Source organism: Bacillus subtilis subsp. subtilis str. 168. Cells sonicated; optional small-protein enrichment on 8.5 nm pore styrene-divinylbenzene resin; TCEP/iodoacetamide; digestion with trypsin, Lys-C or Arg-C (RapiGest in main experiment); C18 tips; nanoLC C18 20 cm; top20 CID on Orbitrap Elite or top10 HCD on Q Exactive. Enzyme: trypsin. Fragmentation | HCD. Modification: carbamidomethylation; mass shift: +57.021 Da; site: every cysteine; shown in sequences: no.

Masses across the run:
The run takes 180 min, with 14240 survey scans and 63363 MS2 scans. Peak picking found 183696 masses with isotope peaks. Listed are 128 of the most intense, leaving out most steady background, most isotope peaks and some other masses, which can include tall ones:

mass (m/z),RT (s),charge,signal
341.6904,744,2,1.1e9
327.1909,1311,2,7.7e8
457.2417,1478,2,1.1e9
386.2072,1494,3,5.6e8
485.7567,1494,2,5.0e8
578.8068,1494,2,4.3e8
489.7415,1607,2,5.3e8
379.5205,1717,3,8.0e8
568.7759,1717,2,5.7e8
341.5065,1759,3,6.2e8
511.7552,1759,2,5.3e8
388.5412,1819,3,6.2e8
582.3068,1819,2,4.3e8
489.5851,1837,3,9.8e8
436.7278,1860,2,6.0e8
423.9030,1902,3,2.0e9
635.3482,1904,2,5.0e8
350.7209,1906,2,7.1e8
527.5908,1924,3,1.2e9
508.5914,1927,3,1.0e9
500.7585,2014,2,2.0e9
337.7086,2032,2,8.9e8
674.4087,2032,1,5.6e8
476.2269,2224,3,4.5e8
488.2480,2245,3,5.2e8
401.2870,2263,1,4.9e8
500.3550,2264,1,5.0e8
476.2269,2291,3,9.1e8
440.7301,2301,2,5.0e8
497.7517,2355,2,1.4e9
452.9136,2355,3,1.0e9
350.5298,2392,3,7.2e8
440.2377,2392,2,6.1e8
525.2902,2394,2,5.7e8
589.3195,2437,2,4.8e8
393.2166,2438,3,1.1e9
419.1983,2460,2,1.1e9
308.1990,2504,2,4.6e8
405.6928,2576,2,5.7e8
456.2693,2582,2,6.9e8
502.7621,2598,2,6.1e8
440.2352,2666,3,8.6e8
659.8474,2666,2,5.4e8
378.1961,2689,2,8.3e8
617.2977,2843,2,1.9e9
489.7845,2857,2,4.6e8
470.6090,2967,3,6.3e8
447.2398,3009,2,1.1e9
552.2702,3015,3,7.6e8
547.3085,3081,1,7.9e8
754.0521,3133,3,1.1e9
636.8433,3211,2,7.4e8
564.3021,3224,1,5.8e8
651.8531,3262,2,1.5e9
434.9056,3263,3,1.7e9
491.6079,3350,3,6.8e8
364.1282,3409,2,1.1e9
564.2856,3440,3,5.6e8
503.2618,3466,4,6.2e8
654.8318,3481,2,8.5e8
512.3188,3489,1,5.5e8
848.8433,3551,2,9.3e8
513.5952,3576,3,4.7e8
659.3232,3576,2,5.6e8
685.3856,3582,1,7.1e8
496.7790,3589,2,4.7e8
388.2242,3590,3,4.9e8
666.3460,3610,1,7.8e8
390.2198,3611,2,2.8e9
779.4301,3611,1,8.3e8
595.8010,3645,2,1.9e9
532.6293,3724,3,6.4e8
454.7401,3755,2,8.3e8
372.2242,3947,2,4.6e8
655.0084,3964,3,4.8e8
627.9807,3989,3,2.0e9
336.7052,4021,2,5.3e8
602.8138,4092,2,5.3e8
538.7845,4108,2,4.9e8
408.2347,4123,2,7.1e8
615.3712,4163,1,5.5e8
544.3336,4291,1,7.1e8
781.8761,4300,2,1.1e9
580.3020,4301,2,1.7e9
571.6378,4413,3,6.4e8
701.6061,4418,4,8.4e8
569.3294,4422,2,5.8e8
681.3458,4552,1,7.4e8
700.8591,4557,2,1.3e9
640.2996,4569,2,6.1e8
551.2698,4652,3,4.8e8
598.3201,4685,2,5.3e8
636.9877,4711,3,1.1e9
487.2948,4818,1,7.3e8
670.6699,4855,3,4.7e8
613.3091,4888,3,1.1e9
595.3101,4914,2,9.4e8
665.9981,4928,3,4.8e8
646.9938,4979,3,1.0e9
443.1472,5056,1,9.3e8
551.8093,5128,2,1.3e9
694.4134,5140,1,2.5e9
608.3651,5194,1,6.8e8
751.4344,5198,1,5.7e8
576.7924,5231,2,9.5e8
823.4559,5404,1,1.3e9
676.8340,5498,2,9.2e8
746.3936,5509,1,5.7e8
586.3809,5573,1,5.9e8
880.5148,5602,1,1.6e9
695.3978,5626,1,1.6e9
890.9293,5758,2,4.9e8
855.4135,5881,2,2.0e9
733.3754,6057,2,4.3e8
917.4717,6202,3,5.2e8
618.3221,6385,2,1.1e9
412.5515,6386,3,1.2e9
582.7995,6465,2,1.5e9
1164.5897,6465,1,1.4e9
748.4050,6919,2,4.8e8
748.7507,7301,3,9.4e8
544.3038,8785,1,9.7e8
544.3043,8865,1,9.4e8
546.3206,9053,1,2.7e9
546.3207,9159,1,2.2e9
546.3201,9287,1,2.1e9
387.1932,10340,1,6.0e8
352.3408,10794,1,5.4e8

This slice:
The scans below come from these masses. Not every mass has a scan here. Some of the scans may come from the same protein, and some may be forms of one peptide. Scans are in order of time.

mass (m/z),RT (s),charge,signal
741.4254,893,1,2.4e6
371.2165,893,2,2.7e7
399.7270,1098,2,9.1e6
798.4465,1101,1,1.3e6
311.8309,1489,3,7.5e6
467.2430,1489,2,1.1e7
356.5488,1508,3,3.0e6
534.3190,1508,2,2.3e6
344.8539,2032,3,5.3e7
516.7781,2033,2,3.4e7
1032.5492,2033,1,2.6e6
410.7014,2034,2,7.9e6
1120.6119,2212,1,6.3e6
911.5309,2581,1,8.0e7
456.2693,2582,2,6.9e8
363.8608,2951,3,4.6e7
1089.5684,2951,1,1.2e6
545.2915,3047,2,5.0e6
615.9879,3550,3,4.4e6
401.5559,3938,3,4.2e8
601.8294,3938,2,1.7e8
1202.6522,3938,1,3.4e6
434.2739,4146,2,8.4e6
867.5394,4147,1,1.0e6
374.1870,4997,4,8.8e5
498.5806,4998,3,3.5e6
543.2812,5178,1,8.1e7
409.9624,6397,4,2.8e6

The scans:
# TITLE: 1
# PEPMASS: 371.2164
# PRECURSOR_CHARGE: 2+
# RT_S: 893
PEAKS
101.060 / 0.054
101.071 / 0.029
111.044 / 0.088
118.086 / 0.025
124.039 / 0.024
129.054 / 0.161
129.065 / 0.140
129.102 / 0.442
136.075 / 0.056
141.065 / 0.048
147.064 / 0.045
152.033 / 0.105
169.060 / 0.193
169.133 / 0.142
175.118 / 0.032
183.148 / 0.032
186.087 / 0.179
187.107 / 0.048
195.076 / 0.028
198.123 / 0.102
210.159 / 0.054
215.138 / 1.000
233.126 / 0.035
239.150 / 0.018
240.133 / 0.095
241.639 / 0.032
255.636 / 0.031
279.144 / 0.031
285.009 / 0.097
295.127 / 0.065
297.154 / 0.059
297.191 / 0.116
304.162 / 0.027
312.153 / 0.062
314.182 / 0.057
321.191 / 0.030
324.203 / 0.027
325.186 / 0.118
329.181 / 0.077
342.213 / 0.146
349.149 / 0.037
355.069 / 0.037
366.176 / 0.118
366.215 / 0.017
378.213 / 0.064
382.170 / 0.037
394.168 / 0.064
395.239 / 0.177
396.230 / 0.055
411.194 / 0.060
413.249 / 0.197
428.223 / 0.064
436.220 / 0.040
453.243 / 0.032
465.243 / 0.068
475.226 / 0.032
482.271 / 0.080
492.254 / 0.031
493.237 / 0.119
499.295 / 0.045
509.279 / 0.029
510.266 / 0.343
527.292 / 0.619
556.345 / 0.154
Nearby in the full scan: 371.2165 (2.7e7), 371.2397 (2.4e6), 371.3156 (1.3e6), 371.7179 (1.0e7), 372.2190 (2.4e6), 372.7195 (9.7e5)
Fragment annotation:
118.086: y1 +V
215.138: y2 +P
329.181: y3 +N
556.345: y5 +KV
186.087: b2 +GQ
314.182: b3 +K
413.249: b4 +V
527.292: b5 +N
312.153: y3-NH3
169.060: b2-NH3
297.154: b3-NH3
395.239: b4-H2O
198.123: b4-H2O++
509.279: b5-H2O
510.266: b5-NH3
255.636: b5-NH3++
304.162: b6-NH3++
499.295: a5
342.213: internal KVN
101.071: Imm-Q
Peptide call: GQKVNPV
Assignment confidence: strong, 95%

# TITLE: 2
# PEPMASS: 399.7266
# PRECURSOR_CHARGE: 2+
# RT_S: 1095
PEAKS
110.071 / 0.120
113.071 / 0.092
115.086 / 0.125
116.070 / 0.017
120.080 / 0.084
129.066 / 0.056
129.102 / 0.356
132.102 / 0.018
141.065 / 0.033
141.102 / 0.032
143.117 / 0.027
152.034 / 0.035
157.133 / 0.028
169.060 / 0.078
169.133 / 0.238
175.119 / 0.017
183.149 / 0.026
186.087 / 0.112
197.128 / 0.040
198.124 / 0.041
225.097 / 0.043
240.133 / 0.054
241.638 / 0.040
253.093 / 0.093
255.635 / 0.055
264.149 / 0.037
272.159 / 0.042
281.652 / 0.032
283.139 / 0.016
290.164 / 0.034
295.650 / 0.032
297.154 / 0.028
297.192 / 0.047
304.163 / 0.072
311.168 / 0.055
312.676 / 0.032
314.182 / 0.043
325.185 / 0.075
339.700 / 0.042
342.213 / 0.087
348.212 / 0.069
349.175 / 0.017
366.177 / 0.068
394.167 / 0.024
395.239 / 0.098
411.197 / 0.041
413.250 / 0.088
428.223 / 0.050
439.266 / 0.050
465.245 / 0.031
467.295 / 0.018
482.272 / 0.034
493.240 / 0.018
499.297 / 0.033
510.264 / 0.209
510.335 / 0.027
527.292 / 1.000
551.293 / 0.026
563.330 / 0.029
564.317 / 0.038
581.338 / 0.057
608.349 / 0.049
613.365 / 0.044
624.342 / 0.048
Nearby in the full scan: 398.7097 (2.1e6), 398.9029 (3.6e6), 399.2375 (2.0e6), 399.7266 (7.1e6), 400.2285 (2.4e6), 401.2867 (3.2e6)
Relative to scan 1, the neutral mass is about 57.02 Da heavier. Shared peaks include scan 1's b2, b3, b4 and b5. Shifted by that mass: that scan's y2 to 272.159 (y3 here), y5 to 613.365 (y6 here).
Fragment annotation:
272.159: y3 +PVG
613.365: y6 +KVN
186.087: b2 +GQ
314.182: b3 +K
413.250: b4 +V
527.292: b5 +N
264.149: b5++
624.342: b6 +P
312.676: b6++
169.060: b2-NH3
297.154: b3-NH3
395.239: b4-H2O
198.124: b4-H2O++
510.264: b5-NH3
255.635: b5-NH3++
304.163: b6-NH3++
499.297: a5
169.133: internal PV-CO
197.128: internal PV
311.168: internal VNP
342.213: internal KVN
439.266: internal KVNP
Peptide call: GQKVNPVG
Assignment confidence: strong, 90%

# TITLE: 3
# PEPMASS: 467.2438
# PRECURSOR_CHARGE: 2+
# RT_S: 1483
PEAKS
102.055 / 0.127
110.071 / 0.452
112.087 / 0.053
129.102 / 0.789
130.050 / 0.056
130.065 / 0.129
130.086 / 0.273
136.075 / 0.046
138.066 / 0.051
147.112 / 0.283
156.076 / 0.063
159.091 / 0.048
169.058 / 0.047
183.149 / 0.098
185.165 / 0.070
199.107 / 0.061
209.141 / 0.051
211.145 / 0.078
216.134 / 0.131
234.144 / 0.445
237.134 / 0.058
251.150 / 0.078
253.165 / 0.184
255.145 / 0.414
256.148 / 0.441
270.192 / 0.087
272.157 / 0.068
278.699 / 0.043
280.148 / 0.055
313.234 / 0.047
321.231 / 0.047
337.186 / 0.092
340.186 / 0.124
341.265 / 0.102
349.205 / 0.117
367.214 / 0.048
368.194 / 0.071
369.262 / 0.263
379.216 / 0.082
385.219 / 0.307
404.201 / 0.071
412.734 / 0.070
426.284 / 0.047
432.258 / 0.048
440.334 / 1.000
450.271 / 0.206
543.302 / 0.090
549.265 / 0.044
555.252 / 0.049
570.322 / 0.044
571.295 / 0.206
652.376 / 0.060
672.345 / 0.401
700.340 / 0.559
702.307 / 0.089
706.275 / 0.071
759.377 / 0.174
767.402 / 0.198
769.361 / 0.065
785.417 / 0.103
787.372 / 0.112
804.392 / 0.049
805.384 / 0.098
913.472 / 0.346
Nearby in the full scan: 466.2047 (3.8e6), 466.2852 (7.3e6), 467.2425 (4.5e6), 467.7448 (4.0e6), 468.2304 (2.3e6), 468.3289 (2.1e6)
Fragment annotation:
147.112: y1 +K
234.144: y2 +S
549.265: y4 +WE
270.192: b2 +IR
385.219: b3 +D
571.295: b4 +W
700.340: b5 +E
787.372: b6 +S
129.102: y1-H2O
130.086: y1-NH3
216.134: y2-H2O
253.165: b2-NH3
368.194: b3-NH3
769.361: b6-H2O
543.302: a4
672.345: a5
759.377: a6
102.055: Imm-E
112.087: Imm-R-NH3
159.091: Imm-W
Peptide call: IRDWESK
Assignment confidence: very strong, 98%

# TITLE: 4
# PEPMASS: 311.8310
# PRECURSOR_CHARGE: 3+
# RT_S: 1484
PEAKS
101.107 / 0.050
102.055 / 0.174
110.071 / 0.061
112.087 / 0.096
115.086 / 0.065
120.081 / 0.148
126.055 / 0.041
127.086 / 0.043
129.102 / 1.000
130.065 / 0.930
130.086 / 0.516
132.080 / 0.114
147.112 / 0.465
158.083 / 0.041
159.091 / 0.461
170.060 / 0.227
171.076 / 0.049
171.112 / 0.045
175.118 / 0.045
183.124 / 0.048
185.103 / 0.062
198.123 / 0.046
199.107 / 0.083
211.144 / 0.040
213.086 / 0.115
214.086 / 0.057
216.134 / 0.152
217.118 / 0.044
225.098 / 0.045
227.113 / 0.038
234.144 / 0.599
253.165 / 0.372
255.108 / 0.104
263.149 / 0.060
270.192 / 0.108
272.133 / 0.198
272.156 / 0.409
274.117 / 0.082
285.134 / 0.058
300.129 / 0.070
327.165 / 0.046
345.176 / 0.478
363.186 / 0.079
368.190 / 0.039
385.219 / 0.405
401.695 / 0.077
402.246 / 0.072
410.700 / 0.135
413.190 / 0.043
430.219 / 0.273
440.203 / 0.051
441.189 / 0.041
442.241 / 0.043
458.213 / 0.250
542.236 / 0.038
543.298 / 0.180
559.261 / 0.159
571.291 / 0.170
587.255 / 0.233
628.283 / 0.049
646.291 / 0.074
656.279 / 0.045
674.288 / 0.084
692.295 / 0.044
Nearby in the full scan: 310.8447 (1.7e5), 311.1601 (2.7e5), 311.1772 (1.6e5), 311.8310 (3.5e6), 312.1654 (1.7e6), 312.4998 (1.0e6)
The same neutral mass as scan 3, at another charge and at about the same time. The peaks in common include scan 3's b2, b3, b4, y1 and y2.
Fragment annotation:
147.112: y1 +K
234.144: y2 +S
363.186: y3 +E
410.700: y6++ +RDW
270.192: b2 +IR
385.219: b3 +D
571.291: b4 +W
129.102: y1-H2O
130.086: y1-NH3
216.134: y2-H2O
217.118: y2-NH3
345.176: y3-H2O
401.695: y6-H2O++
253.165: b2-NH3
127.086: b2-NH3++
368.190: b3-NH3
272.133: internal RD
458.213: internal RDW
587.255: internal RDWE
101.107: Imm-K
102.055: Imm-E
112.087: Imm-R-NH3
159.091: Imm-W
Peptide call: IRDWESK
Assignment confidence: very strong, 99%

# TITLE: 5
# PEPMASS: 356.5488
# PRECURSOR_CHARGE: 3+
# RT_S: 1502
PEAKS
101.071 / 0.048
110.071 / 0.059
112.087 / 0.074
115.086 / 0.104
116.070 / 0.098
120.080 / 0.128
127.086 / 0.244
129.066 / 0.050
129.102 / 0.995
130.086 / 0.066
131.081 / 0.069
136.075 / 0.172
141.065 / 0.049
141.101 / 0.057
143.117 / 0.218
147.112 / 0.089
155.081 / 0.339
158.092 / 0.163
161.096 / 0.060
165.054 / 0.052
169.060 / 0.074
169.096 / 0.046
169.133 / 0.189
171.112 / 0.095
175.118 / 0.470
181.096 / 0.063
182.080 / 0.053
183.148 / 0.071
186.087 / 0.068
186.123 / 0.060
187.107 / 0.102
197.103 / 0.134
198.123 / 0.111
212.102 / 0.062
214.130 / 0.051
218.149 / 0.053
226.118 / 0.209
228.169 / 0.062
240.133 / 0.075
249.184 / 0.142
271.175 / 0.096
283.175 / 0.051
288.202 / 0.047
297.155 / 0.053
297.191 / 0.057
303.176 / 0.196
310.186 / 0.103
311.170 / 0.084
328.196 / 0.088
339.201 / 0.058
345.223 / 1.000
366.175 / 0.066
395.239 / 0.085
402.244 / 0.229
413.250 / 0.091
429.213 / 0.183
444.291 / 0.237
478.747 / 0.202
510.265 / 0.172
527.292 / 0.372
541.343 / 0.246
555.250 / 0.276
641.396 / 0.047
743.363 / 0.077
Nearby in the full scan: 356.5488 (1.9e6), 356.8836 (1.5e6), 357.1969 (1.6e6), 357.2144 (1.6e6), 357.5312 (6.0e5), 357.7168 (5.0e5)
Against scan 2, this peptide measures about 269.19 Da heavier. Shared peaks include that scan's b2, b4 and b5. Moved by the same mass: that scan's y3 to 541.343 (y5 here).
Fragment annotation:
175.118: y1 +R
288.202: y2 +L
345.223: y3 +G
444.291: y4 +V
541.343: y5 +P
271.175: y5++
328.196: y6++ +N
186.087: b2 +GQ
413.250: b4 +KV
527.292: b5 +N
169.060: b2-NH3
297.155: b3-NH3
395.239: b4-H2O
198.123: b4-H2O++
510.265: b5-NH3
158.092: a2
311.170: internal VNP
101.071: Imm-Q
112.087: Imm-R-NH3
Peptide call: GQKVNPVGLR
Assignment confidence: very strong, 99%

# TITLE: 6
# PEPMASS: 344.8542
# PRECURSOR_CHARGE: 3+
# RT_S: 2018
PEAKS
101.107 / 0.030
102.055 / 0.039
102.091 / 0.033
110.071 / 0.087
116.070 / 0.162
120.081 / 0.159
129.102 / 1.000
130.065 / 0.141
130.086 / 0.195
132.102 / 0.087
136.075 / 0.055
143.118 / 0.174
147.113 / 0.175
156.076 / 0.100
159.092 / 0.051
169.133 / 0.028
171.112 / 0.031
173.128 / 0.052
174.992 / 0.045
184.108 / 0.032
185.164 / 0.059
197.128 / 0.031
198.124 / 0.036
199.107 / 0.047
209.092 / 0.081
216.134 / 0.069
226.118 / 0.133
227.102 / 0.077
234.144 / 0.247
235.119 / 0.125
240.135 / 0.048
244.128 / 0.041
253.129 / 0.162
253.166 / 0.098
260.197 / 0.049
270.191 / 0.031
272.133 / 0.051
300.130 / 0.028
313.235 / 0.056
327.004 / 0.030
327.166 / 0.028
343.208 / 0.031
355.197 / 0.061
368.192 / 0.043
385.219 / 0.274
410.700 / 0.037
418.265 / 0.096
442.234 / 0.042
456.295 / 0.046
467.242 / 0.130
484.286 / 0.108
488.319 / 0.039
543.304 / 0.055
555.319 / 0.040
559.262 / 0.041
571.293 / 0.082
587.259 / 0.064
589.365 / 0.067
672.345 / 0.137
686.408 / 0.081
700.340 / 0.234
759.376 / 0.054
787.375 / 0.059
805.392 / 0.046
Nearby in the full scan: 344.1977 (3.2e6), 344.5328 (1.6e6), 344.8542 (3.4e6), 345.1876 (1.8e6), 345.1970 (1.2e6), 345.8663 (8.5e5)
Relative to scan 3, the neutral mass is about 99.07 Da heavier. The peaks in common include that scan's y1 and y2. Shifted by that mass: that scan's b3 to 484.286 (b4 here).
Fragment annotation:
147.113: y1 +K
234.144: y2 +S
410.700: y6++
467.242: y7++ +I
484.286: b4
129.102: y1-H2O
130.086: y1-NH3
216.134: y2-H2O
185.164: a2
456.295: a4
101.107: Imm-K
102.055: Imm-E
159.092: Imm-W
Peptide call: VIRDWESK
Assignment confidence: very strong, 99%

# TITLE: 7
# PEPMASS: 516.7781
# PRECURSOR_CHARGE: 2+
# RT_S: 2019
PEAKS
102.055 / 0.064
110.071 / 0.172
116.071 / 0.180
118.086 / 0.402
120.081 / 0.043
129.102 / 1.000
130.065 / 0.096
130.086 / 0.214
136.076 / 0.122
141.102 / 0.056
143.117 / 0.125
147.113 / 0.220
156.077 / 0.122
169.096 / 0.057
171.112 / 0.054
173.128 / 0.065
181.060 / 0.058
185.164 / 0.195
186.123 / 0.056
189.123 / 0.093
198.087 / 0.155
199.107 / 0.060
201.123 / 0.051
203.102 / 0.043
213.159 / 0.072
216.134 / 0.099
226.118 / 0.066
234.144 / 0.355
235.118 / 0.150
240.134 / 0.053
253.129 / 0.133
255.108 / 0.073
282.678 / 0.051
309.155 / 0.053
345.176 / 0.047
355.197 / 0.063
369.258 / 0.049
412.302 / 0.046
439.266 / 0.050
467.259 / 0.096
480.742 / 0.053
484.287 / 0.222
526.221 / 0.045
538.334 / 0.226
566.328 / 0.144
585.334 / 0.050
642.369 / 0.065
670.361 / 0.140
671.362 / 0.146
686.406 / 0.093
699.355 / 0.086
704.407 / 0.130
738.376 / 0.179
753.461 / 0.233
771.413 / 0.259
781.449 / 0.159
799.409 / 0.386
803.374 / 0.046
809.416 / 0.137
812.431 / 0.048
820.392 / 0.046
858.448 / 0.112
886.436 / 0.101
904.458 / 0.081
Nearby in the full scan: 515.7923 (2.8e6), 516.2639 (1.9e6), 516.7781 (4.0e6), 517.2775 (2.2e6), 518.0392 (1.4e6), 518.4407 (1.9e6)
The same neutral mass as scan 6, in a different charge state and at about the same time. Shared peaks include scan 6's b4, y1 and y2.
Fragment annotation:
147.113: y1 +K
234.144: y2 +S
820.392: y6
213.159: b2 +VI
369.258: b3 +R
484.287: b4 +D
670.361: b5 +W
799.409: b6 +E
886.436: b7 +S
129.102: y1-H2O
130.086: y1-NH3
216.134: y2-H2O
345.176: y3-H2O
803.374: y6-NH3
467.259: b4-NH3
185.164: a2
642.369: a5
771.413: a6
858.448: a7
102.055: Imm-E
Peptide call: VIRDWESK
Assignment confidence: very strong, 99%

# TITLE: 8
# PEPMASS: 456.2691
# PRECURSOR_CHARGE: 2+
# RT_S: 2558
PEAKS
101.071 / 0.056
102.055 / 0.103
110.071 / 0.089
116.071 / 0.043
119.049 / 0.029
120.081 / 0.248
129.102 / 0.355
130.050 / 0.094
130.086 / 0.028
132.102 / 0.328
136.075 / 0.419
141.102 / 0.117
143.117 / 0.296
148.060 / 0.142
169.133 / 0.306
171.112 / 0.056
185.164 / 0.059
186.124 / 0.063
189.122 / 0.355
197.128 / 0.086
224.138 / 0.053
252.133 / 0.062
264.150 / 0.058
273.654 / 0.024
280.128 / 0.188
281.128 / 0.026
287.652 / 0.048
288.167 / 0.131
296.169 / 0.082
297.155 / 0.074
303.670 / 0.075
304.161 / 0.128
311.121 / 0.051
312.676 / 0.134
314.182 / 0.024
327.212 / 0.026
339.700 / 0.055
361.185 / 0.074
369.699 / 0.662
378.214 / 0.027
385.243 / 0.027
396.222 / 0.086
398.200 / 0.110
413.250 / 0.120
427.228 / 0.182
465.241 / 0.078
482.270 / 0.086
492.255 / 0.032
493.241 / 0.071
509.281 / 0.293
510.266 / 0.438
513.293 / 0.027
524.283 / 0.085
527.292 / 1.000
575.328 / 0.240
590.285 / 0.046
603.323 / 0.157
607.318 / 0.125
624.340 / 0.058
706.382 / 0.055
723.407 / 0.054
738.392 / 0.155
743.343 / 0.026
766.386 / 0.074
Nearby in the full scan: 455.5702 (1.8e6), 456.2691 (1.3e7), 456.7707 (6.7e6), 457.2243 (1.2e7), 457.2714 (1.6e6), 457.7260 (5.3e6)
Relative to scan 2, this peptide measures about 113.08 Da heavier. Shared peaks include scan 2's b3, b4, b5, b5++, b6 and b6++. Shifted by that mass: scan 2's y3 to 385.243 (y4 here).
Fragment annotation:
132.102: y1 +L
189.122: y2 +G
385.243: y4 +PV
314.182: b3 +GQK
413.250: b4 +V
527.292: b5 +N
264.150: b5++
624.340: b6 +P
312.676: b6++
723.407: b7 +V
171.112: y2-H2O
296.169: b3-H2O
297.155: b3-NH3
396.222: b4-NH3
509.281: b5-H2O
510.266: b5-NH3
607.318: b6-NH3
303.670: b6-H2O++
304.161: b6-NH3++
706.382: b7-NH3
169.133: internal PV-CO
197.128: internal PV
101.071: Imm-Q
Peptide call: GQKVNPVGL
Assignment confidence: strong, 95%

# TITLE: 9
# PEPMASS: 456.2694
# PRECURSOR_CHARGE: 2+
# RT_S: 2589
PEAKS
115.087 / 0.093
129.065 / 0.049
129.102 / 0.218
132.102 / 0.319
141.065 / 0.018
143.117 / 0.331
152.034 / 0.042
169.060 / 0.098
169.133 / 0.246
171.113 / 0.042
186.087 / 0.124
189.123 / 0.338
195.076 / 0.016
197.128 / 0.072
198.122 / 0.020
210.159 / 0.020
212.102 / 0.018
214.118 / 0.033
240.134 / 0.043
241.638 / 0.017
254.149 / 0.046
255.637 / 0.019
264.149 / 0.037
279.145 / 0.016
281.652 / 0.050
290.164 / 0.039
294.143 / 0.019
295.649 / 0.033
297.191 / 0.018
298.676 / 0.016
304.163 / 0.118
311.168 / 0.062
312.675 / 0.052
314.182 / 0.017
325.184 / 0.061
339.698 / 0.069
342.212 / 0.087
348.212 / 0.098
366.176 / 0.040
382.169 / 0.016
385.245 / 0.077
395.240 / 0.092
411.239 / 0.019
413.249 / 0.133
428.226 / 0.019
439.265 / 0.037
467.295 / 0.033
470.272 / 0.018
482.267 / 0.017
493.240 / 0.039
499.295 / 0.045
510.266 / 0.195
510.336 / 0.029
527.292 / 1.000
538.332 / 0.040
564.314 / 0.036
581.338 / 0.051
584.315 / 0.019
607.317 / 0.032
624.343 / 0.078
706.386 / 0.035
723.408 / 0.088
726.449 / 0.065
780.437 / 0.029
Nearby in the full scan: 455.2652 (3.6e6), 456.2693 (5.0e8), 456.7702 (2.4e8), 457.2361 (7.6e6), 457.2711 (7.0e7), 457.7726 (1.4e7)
The same precursor as scan 8. The peaks in common include scan 8's b5, b5++, b6, b6++, b7, y1, y2 and y4.
Fragment annotation:
132.102: y1 +L
189.123: y2 +G
385.245: y4 +PV
726.449: y7 +KVN
186.087: b2 +GQ
314.182: b3 +K
413.249: b4 +V
527.292: b5 +N
264.149: b5++
624.343: b6 +P
312.675: b6++
723.408: b7 +V
780.437: b8 +G
171.113: y2-H2O
169.060: b2-NH3
395.240: b4-H2O
198.122: b4-H2O++
510.266: b5-NH3
255.637: b5-NH3++
607.317: b6-NH3
304.163: b6-NH3++
706.386: b7-NH3
499.295: a5
169.133: internal PV-CO
197.128: internal PV
212.102: internal NP
214.118: internal VN
254.149: internal PVG
311.168: internal VNP
342.212: internal KVN
439.265: internal KVNP
470.272: internal QKVN
Peptide call: GQKVNPVGL
Assignment confidence: very strong, 99%

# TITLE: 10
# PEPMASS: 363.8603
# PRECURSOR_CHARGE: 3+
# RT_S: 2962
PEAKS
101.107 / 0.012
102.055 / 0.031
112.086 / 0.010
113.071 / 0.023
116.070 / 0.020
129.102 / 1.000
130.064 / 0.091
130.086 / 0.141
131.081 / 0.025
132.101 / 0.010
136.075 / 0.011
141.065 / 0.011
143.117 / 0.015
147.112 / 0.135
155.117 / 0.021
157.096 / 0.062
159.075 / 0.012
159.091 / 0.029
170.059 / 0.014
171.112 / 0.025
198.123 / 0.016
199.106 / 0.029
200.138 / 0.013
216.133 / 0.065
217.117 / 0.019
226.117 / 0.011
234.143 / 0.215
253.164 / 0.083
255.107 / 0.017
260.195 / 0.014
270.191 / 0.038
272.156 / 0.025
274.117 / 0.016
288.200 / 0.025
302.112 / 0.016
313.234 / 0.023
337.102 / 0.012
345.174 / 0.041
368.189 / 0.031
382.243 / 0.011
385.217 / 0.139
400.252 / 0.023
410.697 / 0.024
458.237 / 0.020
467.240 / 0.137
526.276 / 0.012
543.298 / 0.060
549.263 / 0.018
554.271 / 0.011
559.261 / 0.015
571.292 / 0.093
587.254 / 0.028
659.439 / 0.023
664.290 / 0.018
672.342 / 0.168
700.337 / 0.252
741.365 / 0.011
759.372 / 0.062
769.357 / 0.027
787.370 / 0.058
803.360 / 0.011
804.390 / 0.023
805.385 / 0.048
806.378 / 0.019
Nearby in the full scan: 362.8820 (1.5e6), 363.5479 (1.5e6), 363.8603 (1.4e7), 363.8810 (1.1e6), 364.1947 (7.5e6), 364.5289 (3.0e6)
Against scan 6, this peptide measures about 57.02 Da heavier. The peaks in common include scan 6's y1, y2, y6++ and y7++.
Fragment annotation:
147.112: y1 +K
234.143: y2 +S
549.263: y4 +WE
664.290: y5 +D
410.697: y6++ +R
467.240: y7++ +I
157.096: b2 +GV
130.086: y1-NH3
216.133: y2-H2O
217.117: y2-NH3
345.174: y3-H2O
803.360: y6-NH3
458.237: y7-H2O++
129.102: a2
270.191: internal IR
274.117: internal DW-CO
302.112: internal DW
385.217: internal IRD
571.292: internal IRDW
587.254: internal RDWE
101.107: Imm-K
102.055: Imm-E
112.086: Imm-R-NH3
159.091: Imm-W
Peptide call: GVIRDWESK
Assignment confidence: very strong, 99%

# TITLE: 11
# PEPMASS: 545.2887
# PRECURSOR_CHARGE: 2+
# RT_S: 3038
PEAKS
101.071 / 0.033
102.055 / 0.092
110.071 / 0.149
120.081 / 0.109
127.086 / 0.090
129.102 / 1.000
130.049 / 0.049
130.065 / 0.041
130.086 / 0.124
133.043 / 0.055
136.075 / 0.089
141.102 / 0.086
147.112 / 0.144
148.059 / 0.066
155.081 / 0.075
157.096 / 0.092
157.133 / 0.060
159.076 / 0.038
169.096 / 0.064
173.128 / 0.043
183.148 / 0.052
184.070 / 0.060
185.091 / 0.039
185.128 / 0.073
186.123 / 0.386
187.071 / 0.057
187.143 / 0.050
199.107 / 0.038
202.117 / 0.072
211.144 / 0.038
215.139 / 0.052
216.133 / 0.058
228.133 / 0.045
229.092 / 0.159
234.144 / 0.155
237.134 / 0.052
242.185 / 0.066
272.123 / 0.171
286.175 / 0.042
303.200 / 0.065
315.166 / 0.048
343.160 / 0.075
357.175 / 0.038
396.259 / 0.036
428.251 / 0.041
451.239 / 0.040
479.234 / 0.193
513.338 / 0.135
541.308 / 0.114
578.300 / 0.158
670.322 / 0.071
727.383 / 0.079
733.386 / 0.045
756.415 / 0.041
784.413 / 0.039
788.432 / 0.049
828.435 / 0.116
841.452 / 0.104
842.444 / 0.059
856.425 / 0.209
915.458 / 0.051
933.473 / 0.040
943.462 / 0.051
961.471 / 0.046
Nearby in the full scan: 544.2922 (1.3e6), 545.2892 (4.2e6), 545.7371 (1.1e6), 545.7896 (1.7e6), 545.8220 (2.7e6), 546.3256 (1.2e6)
Same neutral mass as scan 10, in a different charge state. Shared peaks include that scan's b2, y1 and y2.
Fragment annotation:
147.112: y1 +K
234.144: y2 +S
933.473: y7
157.096: b2 +GV
541.308: b5 +IRD
727.383: b6 +W
856.425: b7 +E
943.462: b8 +S
130.086: y1-NH3
216.133: y2-H2O
915.458: y7-H2O
129.102: a2
242.185: a3
828.435: a7
102.055: Imm-E
Peptide call: GVIRDWESK
Assignment confidence: very strong, 98%

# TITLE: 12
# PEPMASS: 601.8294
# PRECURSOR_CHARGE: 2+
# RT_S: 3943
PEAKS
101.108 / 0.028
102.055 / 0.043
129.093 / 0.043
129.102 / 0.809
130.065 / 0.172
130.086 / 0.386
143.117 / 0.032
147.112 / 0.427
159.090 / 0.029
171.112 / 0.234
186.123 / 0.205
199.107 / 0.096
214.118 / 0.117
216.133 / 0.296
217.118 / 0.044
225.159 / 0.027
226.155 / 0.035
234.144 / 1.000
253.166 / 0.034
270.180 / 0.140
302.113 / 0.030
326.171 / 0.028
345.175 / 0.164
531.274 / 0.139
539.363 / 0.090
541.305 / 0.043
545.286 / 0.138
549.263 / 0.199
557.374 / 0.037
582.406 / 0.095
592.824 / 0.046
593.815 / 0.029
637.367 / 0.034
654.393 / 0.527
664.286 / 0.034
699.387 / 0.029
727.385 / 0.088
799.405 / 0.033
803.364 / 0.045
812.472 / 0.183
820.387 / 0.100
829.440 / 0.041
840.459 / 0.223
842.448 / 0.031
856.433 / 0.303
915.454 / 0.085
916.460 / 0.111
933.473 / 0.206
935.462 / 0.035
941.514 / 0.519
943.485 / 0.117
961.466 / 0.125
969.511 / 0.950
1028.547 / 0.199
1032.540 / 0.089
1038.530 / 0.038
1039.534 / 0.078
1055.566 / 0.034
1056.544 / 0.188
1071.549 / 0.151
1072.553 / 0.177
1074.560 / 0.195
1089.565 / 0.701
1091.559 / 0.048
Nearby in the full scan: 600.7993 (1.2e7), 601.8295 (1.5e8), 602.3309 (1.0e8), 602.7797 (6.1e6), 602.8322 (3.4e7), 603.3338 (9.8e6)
Compared with scan 11, the neutral mass is about 113.08 Da heavier. Recurring here: that scan's y1, y2 and y7. Shifted by that mass: that scan's b2 to 270.180 (b3 here), b5 to 654.393 (b6 here), b6 to 840.459 (b7 here), b7 to 969.511 (b8 here), b8 to 1056.544 (b9 here).
Fragment annotation:
147.112: y1 +K
234.144: y2 +S
549.263: y4 +WE
664.286: y5 +D
820.387: y6 +R
933.473: y7 +I
1032.540: y8 +V
1089.565: y9 +G
545.286: y9++
171.112: b2 +IG
270.180: b3 +V
539.363: b5 +IR
654.393: b6 +D
840.459: b7 +W
969.511: b8 +E
1056.544: b9 +S
129.102: y1-H2O
130.086: y1-NH3
216.133: y2-H2O
217.118: y2-NH3
345.175: y3-H2O
803.364: y6-NH3
915.454: y7-H2O
1071.549: y9-H2O
637.367: b6-NH3
1038.530: b9-H2O
143.117: a2
812.472: a7
941.514: a8
1028.547: a9
592.824: p-H2O++
302.113: internal DW
101.108: Imm-K
102.055: Imm-E
159.090: Imm-W
1072.553: y9-H2O isotope
Peptide call: IGVIRDWESK
Assignment confidence: very strong, 99%

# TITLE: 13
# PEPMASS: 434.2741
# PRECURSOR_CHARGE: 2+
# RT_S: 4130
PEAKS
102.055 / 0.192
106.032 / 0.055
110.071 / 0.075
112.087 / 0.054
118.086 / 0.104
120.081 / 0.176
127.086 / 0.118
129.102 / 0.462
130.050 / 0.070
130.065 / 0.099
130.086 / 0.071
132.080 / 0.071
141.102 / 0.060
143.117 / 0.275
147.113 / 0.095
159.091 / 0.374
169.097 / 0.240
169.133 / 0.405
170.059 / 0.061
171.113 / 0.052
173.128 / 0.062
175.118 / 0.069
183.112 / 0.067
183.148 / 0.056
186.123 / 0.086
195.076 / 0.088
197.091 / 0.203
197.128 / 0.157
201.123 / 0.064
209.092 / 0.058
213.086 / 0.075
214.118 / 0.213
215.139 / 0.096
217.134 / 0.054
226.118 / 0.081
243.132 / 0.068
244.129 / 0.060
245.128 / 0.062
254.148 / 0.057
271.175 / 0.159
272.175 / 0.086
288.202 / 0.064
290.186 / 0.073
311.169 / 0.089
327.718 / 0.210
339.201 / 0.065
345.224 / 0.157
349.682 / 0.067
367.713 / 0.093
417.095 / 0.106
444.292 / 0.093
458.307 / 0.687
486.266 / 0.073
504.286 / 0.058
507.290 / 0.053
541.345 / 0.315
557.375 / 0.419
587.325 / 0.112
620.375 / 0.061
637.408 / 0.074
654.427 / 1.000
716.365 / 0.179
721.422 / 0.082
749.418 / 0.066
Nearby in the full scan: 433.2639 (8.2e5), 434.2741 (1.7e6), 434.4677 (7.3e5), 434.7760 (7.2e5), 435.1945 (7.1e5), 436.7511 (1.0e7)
Fragment annotation:
288.202: y2 +RI
458.307: y4 +GL
557.375: y5 +V
654.427: y6 +P
327.718: y6++
214.118: b2 +VN
311.169: b3 +P
271.175: y2-NH3
197.091: b2-NH3
186.123: a2
254.148: internal PVG
112.087: Imm-R-NH3
Peptide call: VNPVGLRI
Assignment confidence: strong, 95%

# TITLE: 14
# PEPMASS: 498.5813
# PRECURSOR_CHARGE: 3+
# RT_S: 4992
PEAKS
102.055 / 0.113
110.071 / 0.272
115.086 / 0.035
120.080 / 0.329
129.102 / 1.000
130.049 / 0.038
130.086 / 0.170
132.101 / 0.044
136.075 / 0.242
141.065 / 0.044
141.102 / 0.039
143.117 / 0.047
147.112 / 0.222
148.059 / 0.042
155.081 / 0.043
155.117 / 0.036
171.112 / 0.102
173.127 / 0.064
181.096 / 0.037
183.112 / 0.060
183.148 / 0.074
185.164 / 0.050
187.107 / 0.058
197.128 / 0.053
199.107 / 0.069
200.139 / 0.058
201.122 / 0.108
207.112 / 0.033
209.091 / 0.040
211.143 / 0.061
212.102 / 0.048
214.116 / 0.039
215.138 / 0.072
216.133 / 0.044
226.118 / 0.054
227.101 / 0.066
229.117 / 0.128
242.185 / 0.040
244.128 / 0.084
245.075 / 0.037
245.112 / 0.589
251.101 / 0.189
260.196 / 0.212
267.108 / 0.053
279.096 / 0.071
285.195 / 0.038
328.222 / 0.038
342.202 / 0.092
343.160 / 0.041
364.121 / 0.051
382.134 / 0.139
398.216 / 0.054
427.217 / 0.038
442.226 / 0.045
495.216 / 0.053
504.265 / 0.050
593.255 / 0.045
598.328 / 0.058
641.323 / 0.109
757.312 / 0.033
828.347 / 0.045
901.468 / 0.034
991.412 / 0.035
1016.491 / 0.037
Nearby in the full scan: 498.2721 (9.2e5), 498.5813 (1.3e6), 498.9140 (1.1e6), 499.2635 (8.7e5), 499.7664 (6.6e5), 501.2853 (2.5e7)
Fragment annotation:
147.112: y1 +K
260.196: y2 +L
504.265: y4 +ED
641.323: y5 +H
901.468: y7 +FL
1016.491: y8 +D
244.128: b2 +KD
593.255: b5 +YAD
129.102: y1-H2O
130.086: y1-NH3
242.185: y2-H2O
226.118: b2-H2O
227.101: b2-NH3
216.133: a2
364.121: internal HED-H2O
382.134: internal HED
398.216: internal FLH
495.216: internal LHED
102.055: Imm-E
110.071: Imm-H
120.080: Imm-F
136.075: Imm-Y
Peptide call: KDYADFLHEDLK
Assignment confidence: very strong, 99%

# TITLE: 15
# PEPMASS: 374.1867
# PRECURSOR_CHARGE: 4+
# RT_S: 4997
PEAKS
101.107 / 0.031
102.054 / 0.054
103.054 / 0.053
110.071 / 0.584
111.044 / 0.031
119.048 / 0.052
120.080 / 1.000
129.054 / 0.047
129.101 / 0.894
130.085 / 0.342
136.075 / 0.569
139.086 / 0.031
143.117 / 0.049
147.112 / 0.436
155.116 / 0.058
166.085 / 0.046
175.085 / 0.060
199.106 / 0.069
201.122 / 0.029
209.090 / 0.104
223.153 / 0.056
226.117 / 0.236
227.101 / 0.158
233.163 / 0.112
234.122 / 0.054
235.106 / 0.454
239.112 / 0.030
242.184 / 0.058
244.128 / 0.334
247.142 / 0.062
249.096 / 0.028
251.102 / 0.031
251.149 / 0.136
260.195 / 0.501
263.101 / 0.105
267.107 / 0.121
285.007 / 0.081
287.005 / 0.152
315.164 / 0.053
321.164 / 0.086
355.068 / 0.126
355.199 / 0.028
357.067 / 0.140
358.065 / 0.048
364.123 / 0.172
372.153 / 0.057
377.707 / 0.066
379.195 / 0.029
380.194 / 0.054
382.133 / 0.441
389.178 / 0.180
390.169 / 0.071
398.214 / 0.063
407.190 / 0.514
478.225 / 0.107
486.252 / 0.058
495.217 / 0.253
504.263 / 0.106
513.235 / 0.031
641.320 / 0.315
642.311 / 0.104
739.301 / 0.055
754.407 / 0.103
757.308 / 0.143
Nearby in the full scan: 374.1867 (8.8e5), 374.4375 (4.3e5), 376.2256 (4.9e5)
Same neutral mass as scan 14, in a different charge state and at about the same time. The peaks in common include scan 14's b2, y1, y2, y4 and y5.
Fragment annotation:
147.112: y1 +K
260.195: y2 +L
504.263: y4 +ED
641.320: y5 +H
321.164: y5++
754.407: y6 +L
377.707: y6++
244.128: b2 +KD
407.190: b3 +Y
478.225: b4 +A
129.101: y1-H2O
130.085: y1-NH3
242.184: y2-H2O
486.252: y4-H2O
226.117: b2-H2O
227.101: b2-NH3
389.178: b3-H2O
101.107: a1
379.195: a3
223.153: internal LH-CO
235.106: internal YA
239.112: internal HE-CO
249.096: internal HE-H2O
251.149: internal LH
263.101: internal DF
267.107: internal HE
364.123: internal HED-H2O
382.133: internal HED
398.214: internal FLH
495.217: internal LHED
102.054: Imm-E
110.071: Imm-H
120.080: Imm-F
136.075: Imm-Y
Peptide call: KDYADFLHEDLK
Assignment confidence: very strong, 99%

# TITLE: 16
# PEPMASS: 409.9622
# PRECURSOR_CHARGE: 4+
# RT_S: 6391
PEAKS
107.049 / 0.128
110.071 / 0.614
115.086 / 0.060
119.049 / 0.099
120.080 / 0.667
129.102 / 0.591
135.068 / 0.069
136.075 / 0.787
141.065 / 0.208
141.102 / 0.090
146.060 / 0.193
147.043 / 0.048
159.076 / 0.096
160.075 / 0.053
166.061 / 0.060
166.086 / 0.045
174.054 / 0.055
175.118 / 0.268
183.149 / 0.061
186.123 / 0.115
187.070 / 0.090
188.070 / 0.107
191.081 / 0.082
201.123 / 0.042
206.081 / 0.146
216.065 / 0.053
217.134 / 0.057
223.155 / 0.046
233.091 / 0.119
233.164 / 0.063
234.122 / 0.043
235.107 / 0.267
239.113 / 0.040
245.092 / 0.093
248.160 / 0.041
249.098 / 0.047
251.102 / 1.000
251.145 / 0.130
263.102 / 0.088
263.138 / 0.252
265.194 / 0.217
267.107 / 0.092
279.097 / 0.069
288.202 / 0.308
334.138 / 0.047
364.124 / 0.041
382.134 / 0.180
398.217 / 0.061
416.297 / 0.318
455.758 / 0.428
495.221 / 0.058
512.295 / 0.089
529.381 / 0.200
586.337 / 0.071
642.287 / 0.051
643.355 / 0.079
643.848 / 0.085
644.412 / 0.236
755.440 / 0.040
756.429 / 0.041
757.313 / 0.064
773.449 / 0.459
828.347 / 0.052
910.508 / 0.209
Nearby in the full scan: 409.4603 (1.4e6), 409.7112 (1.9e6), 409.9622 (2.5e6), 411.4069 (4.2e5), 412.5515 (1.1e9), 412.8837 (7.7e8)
Fragment annotation:
175.118: y1 +R
288.202: y2 +I
416.297: y3 +K
529.381: y4 +L
265.194: y4++
644.412: y5 +D
773.449: y6 +E
910.508: y7 +H
455.758: y7++
512.295: y8++ +L
279.097: b2 +DY
755.440: y6-H2O
756.429: y6-NH3
251.102: a2
159.076: internal AD-CO
187.070: internal AD
235.107: internal YA
239.113: internal HE-CO
249.098: internal HE-H2O
263.102: internal DF
267.107: internal HE
334.138: internal ADF
364.124: internal HED-H2O
382.134: internal HED
398.217: internal FLH
495.221: internal LHED
110.071: Imm-H
120.080: Imm-F
136.075: Imm-Y
Peptide call: DYADFLHEDLKIR with an M+2 precursor
Assignment confidence: very strong, 99%

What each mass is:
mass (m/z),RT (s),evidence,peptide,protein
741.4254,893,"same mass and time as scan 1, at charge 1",GQKVNPV,rpsC
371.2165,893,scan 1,GQKVNPV,rpsC
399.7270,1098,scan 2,GQKVNPVG,rpsC
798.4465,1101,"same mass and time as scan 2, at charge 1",GQKVNPVG,rpsC
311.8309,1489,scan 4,IRDWESK,rpsC
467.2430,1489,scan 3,IRDWESK,rpsC
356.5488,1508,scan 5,GQKVNPVGLR,rpsC
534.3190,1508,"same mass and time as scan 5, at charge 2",GQKVNPVGLR,rpsC
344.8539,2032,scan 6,VIRDWESK,rpsC
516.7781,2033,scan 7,VIRDWESK,rpsC
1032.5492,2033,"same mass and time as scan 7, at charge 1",VIRDWESK,rpsC
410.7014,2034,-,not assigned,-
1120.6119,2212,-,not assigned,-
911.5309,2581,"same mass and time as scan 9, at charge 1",GQKVNPVGL,rpsC
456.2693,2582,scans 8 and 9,GQKVNPVGL,rpsC
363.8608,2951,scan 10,GVIRDWESK,rpsC
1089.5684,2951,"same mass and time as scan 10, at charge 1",GVIRDWESK,rpsC
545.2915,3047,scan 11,GVIRDWESK,rpsC
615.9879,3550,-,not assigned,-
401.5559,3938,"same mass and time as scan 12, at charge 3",IGVIRDWESK,rpsC
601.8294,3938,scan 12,IGVIRDWESK,rpsC
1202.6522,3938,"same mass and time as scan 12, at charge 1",IGVIRDWESK,rpsC
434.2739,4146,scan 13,VNPVGLRI,rpsC
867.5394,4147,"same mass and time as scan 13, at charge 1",VNPVGLRI,rpsC
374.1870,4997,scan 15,KDYADFLHEDLK,rpsC
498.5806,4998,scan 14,KDYADFLHEDLK,rpsC
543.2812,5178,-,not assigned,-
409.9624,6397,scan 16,DYADFLHEDLKIR with an M+2 precursor,rpsC

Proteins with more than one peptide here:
- Scans 1, 2, 3, 4, 5, 6, 7, 8, 9, 10, 11, 12, 13, 14, 15 and 16: 11 peptides of Small ribosomal subunit protein uS3 (rpsC, P21465). These scans cover residues 2-21 and 26-39 of its 218 residues.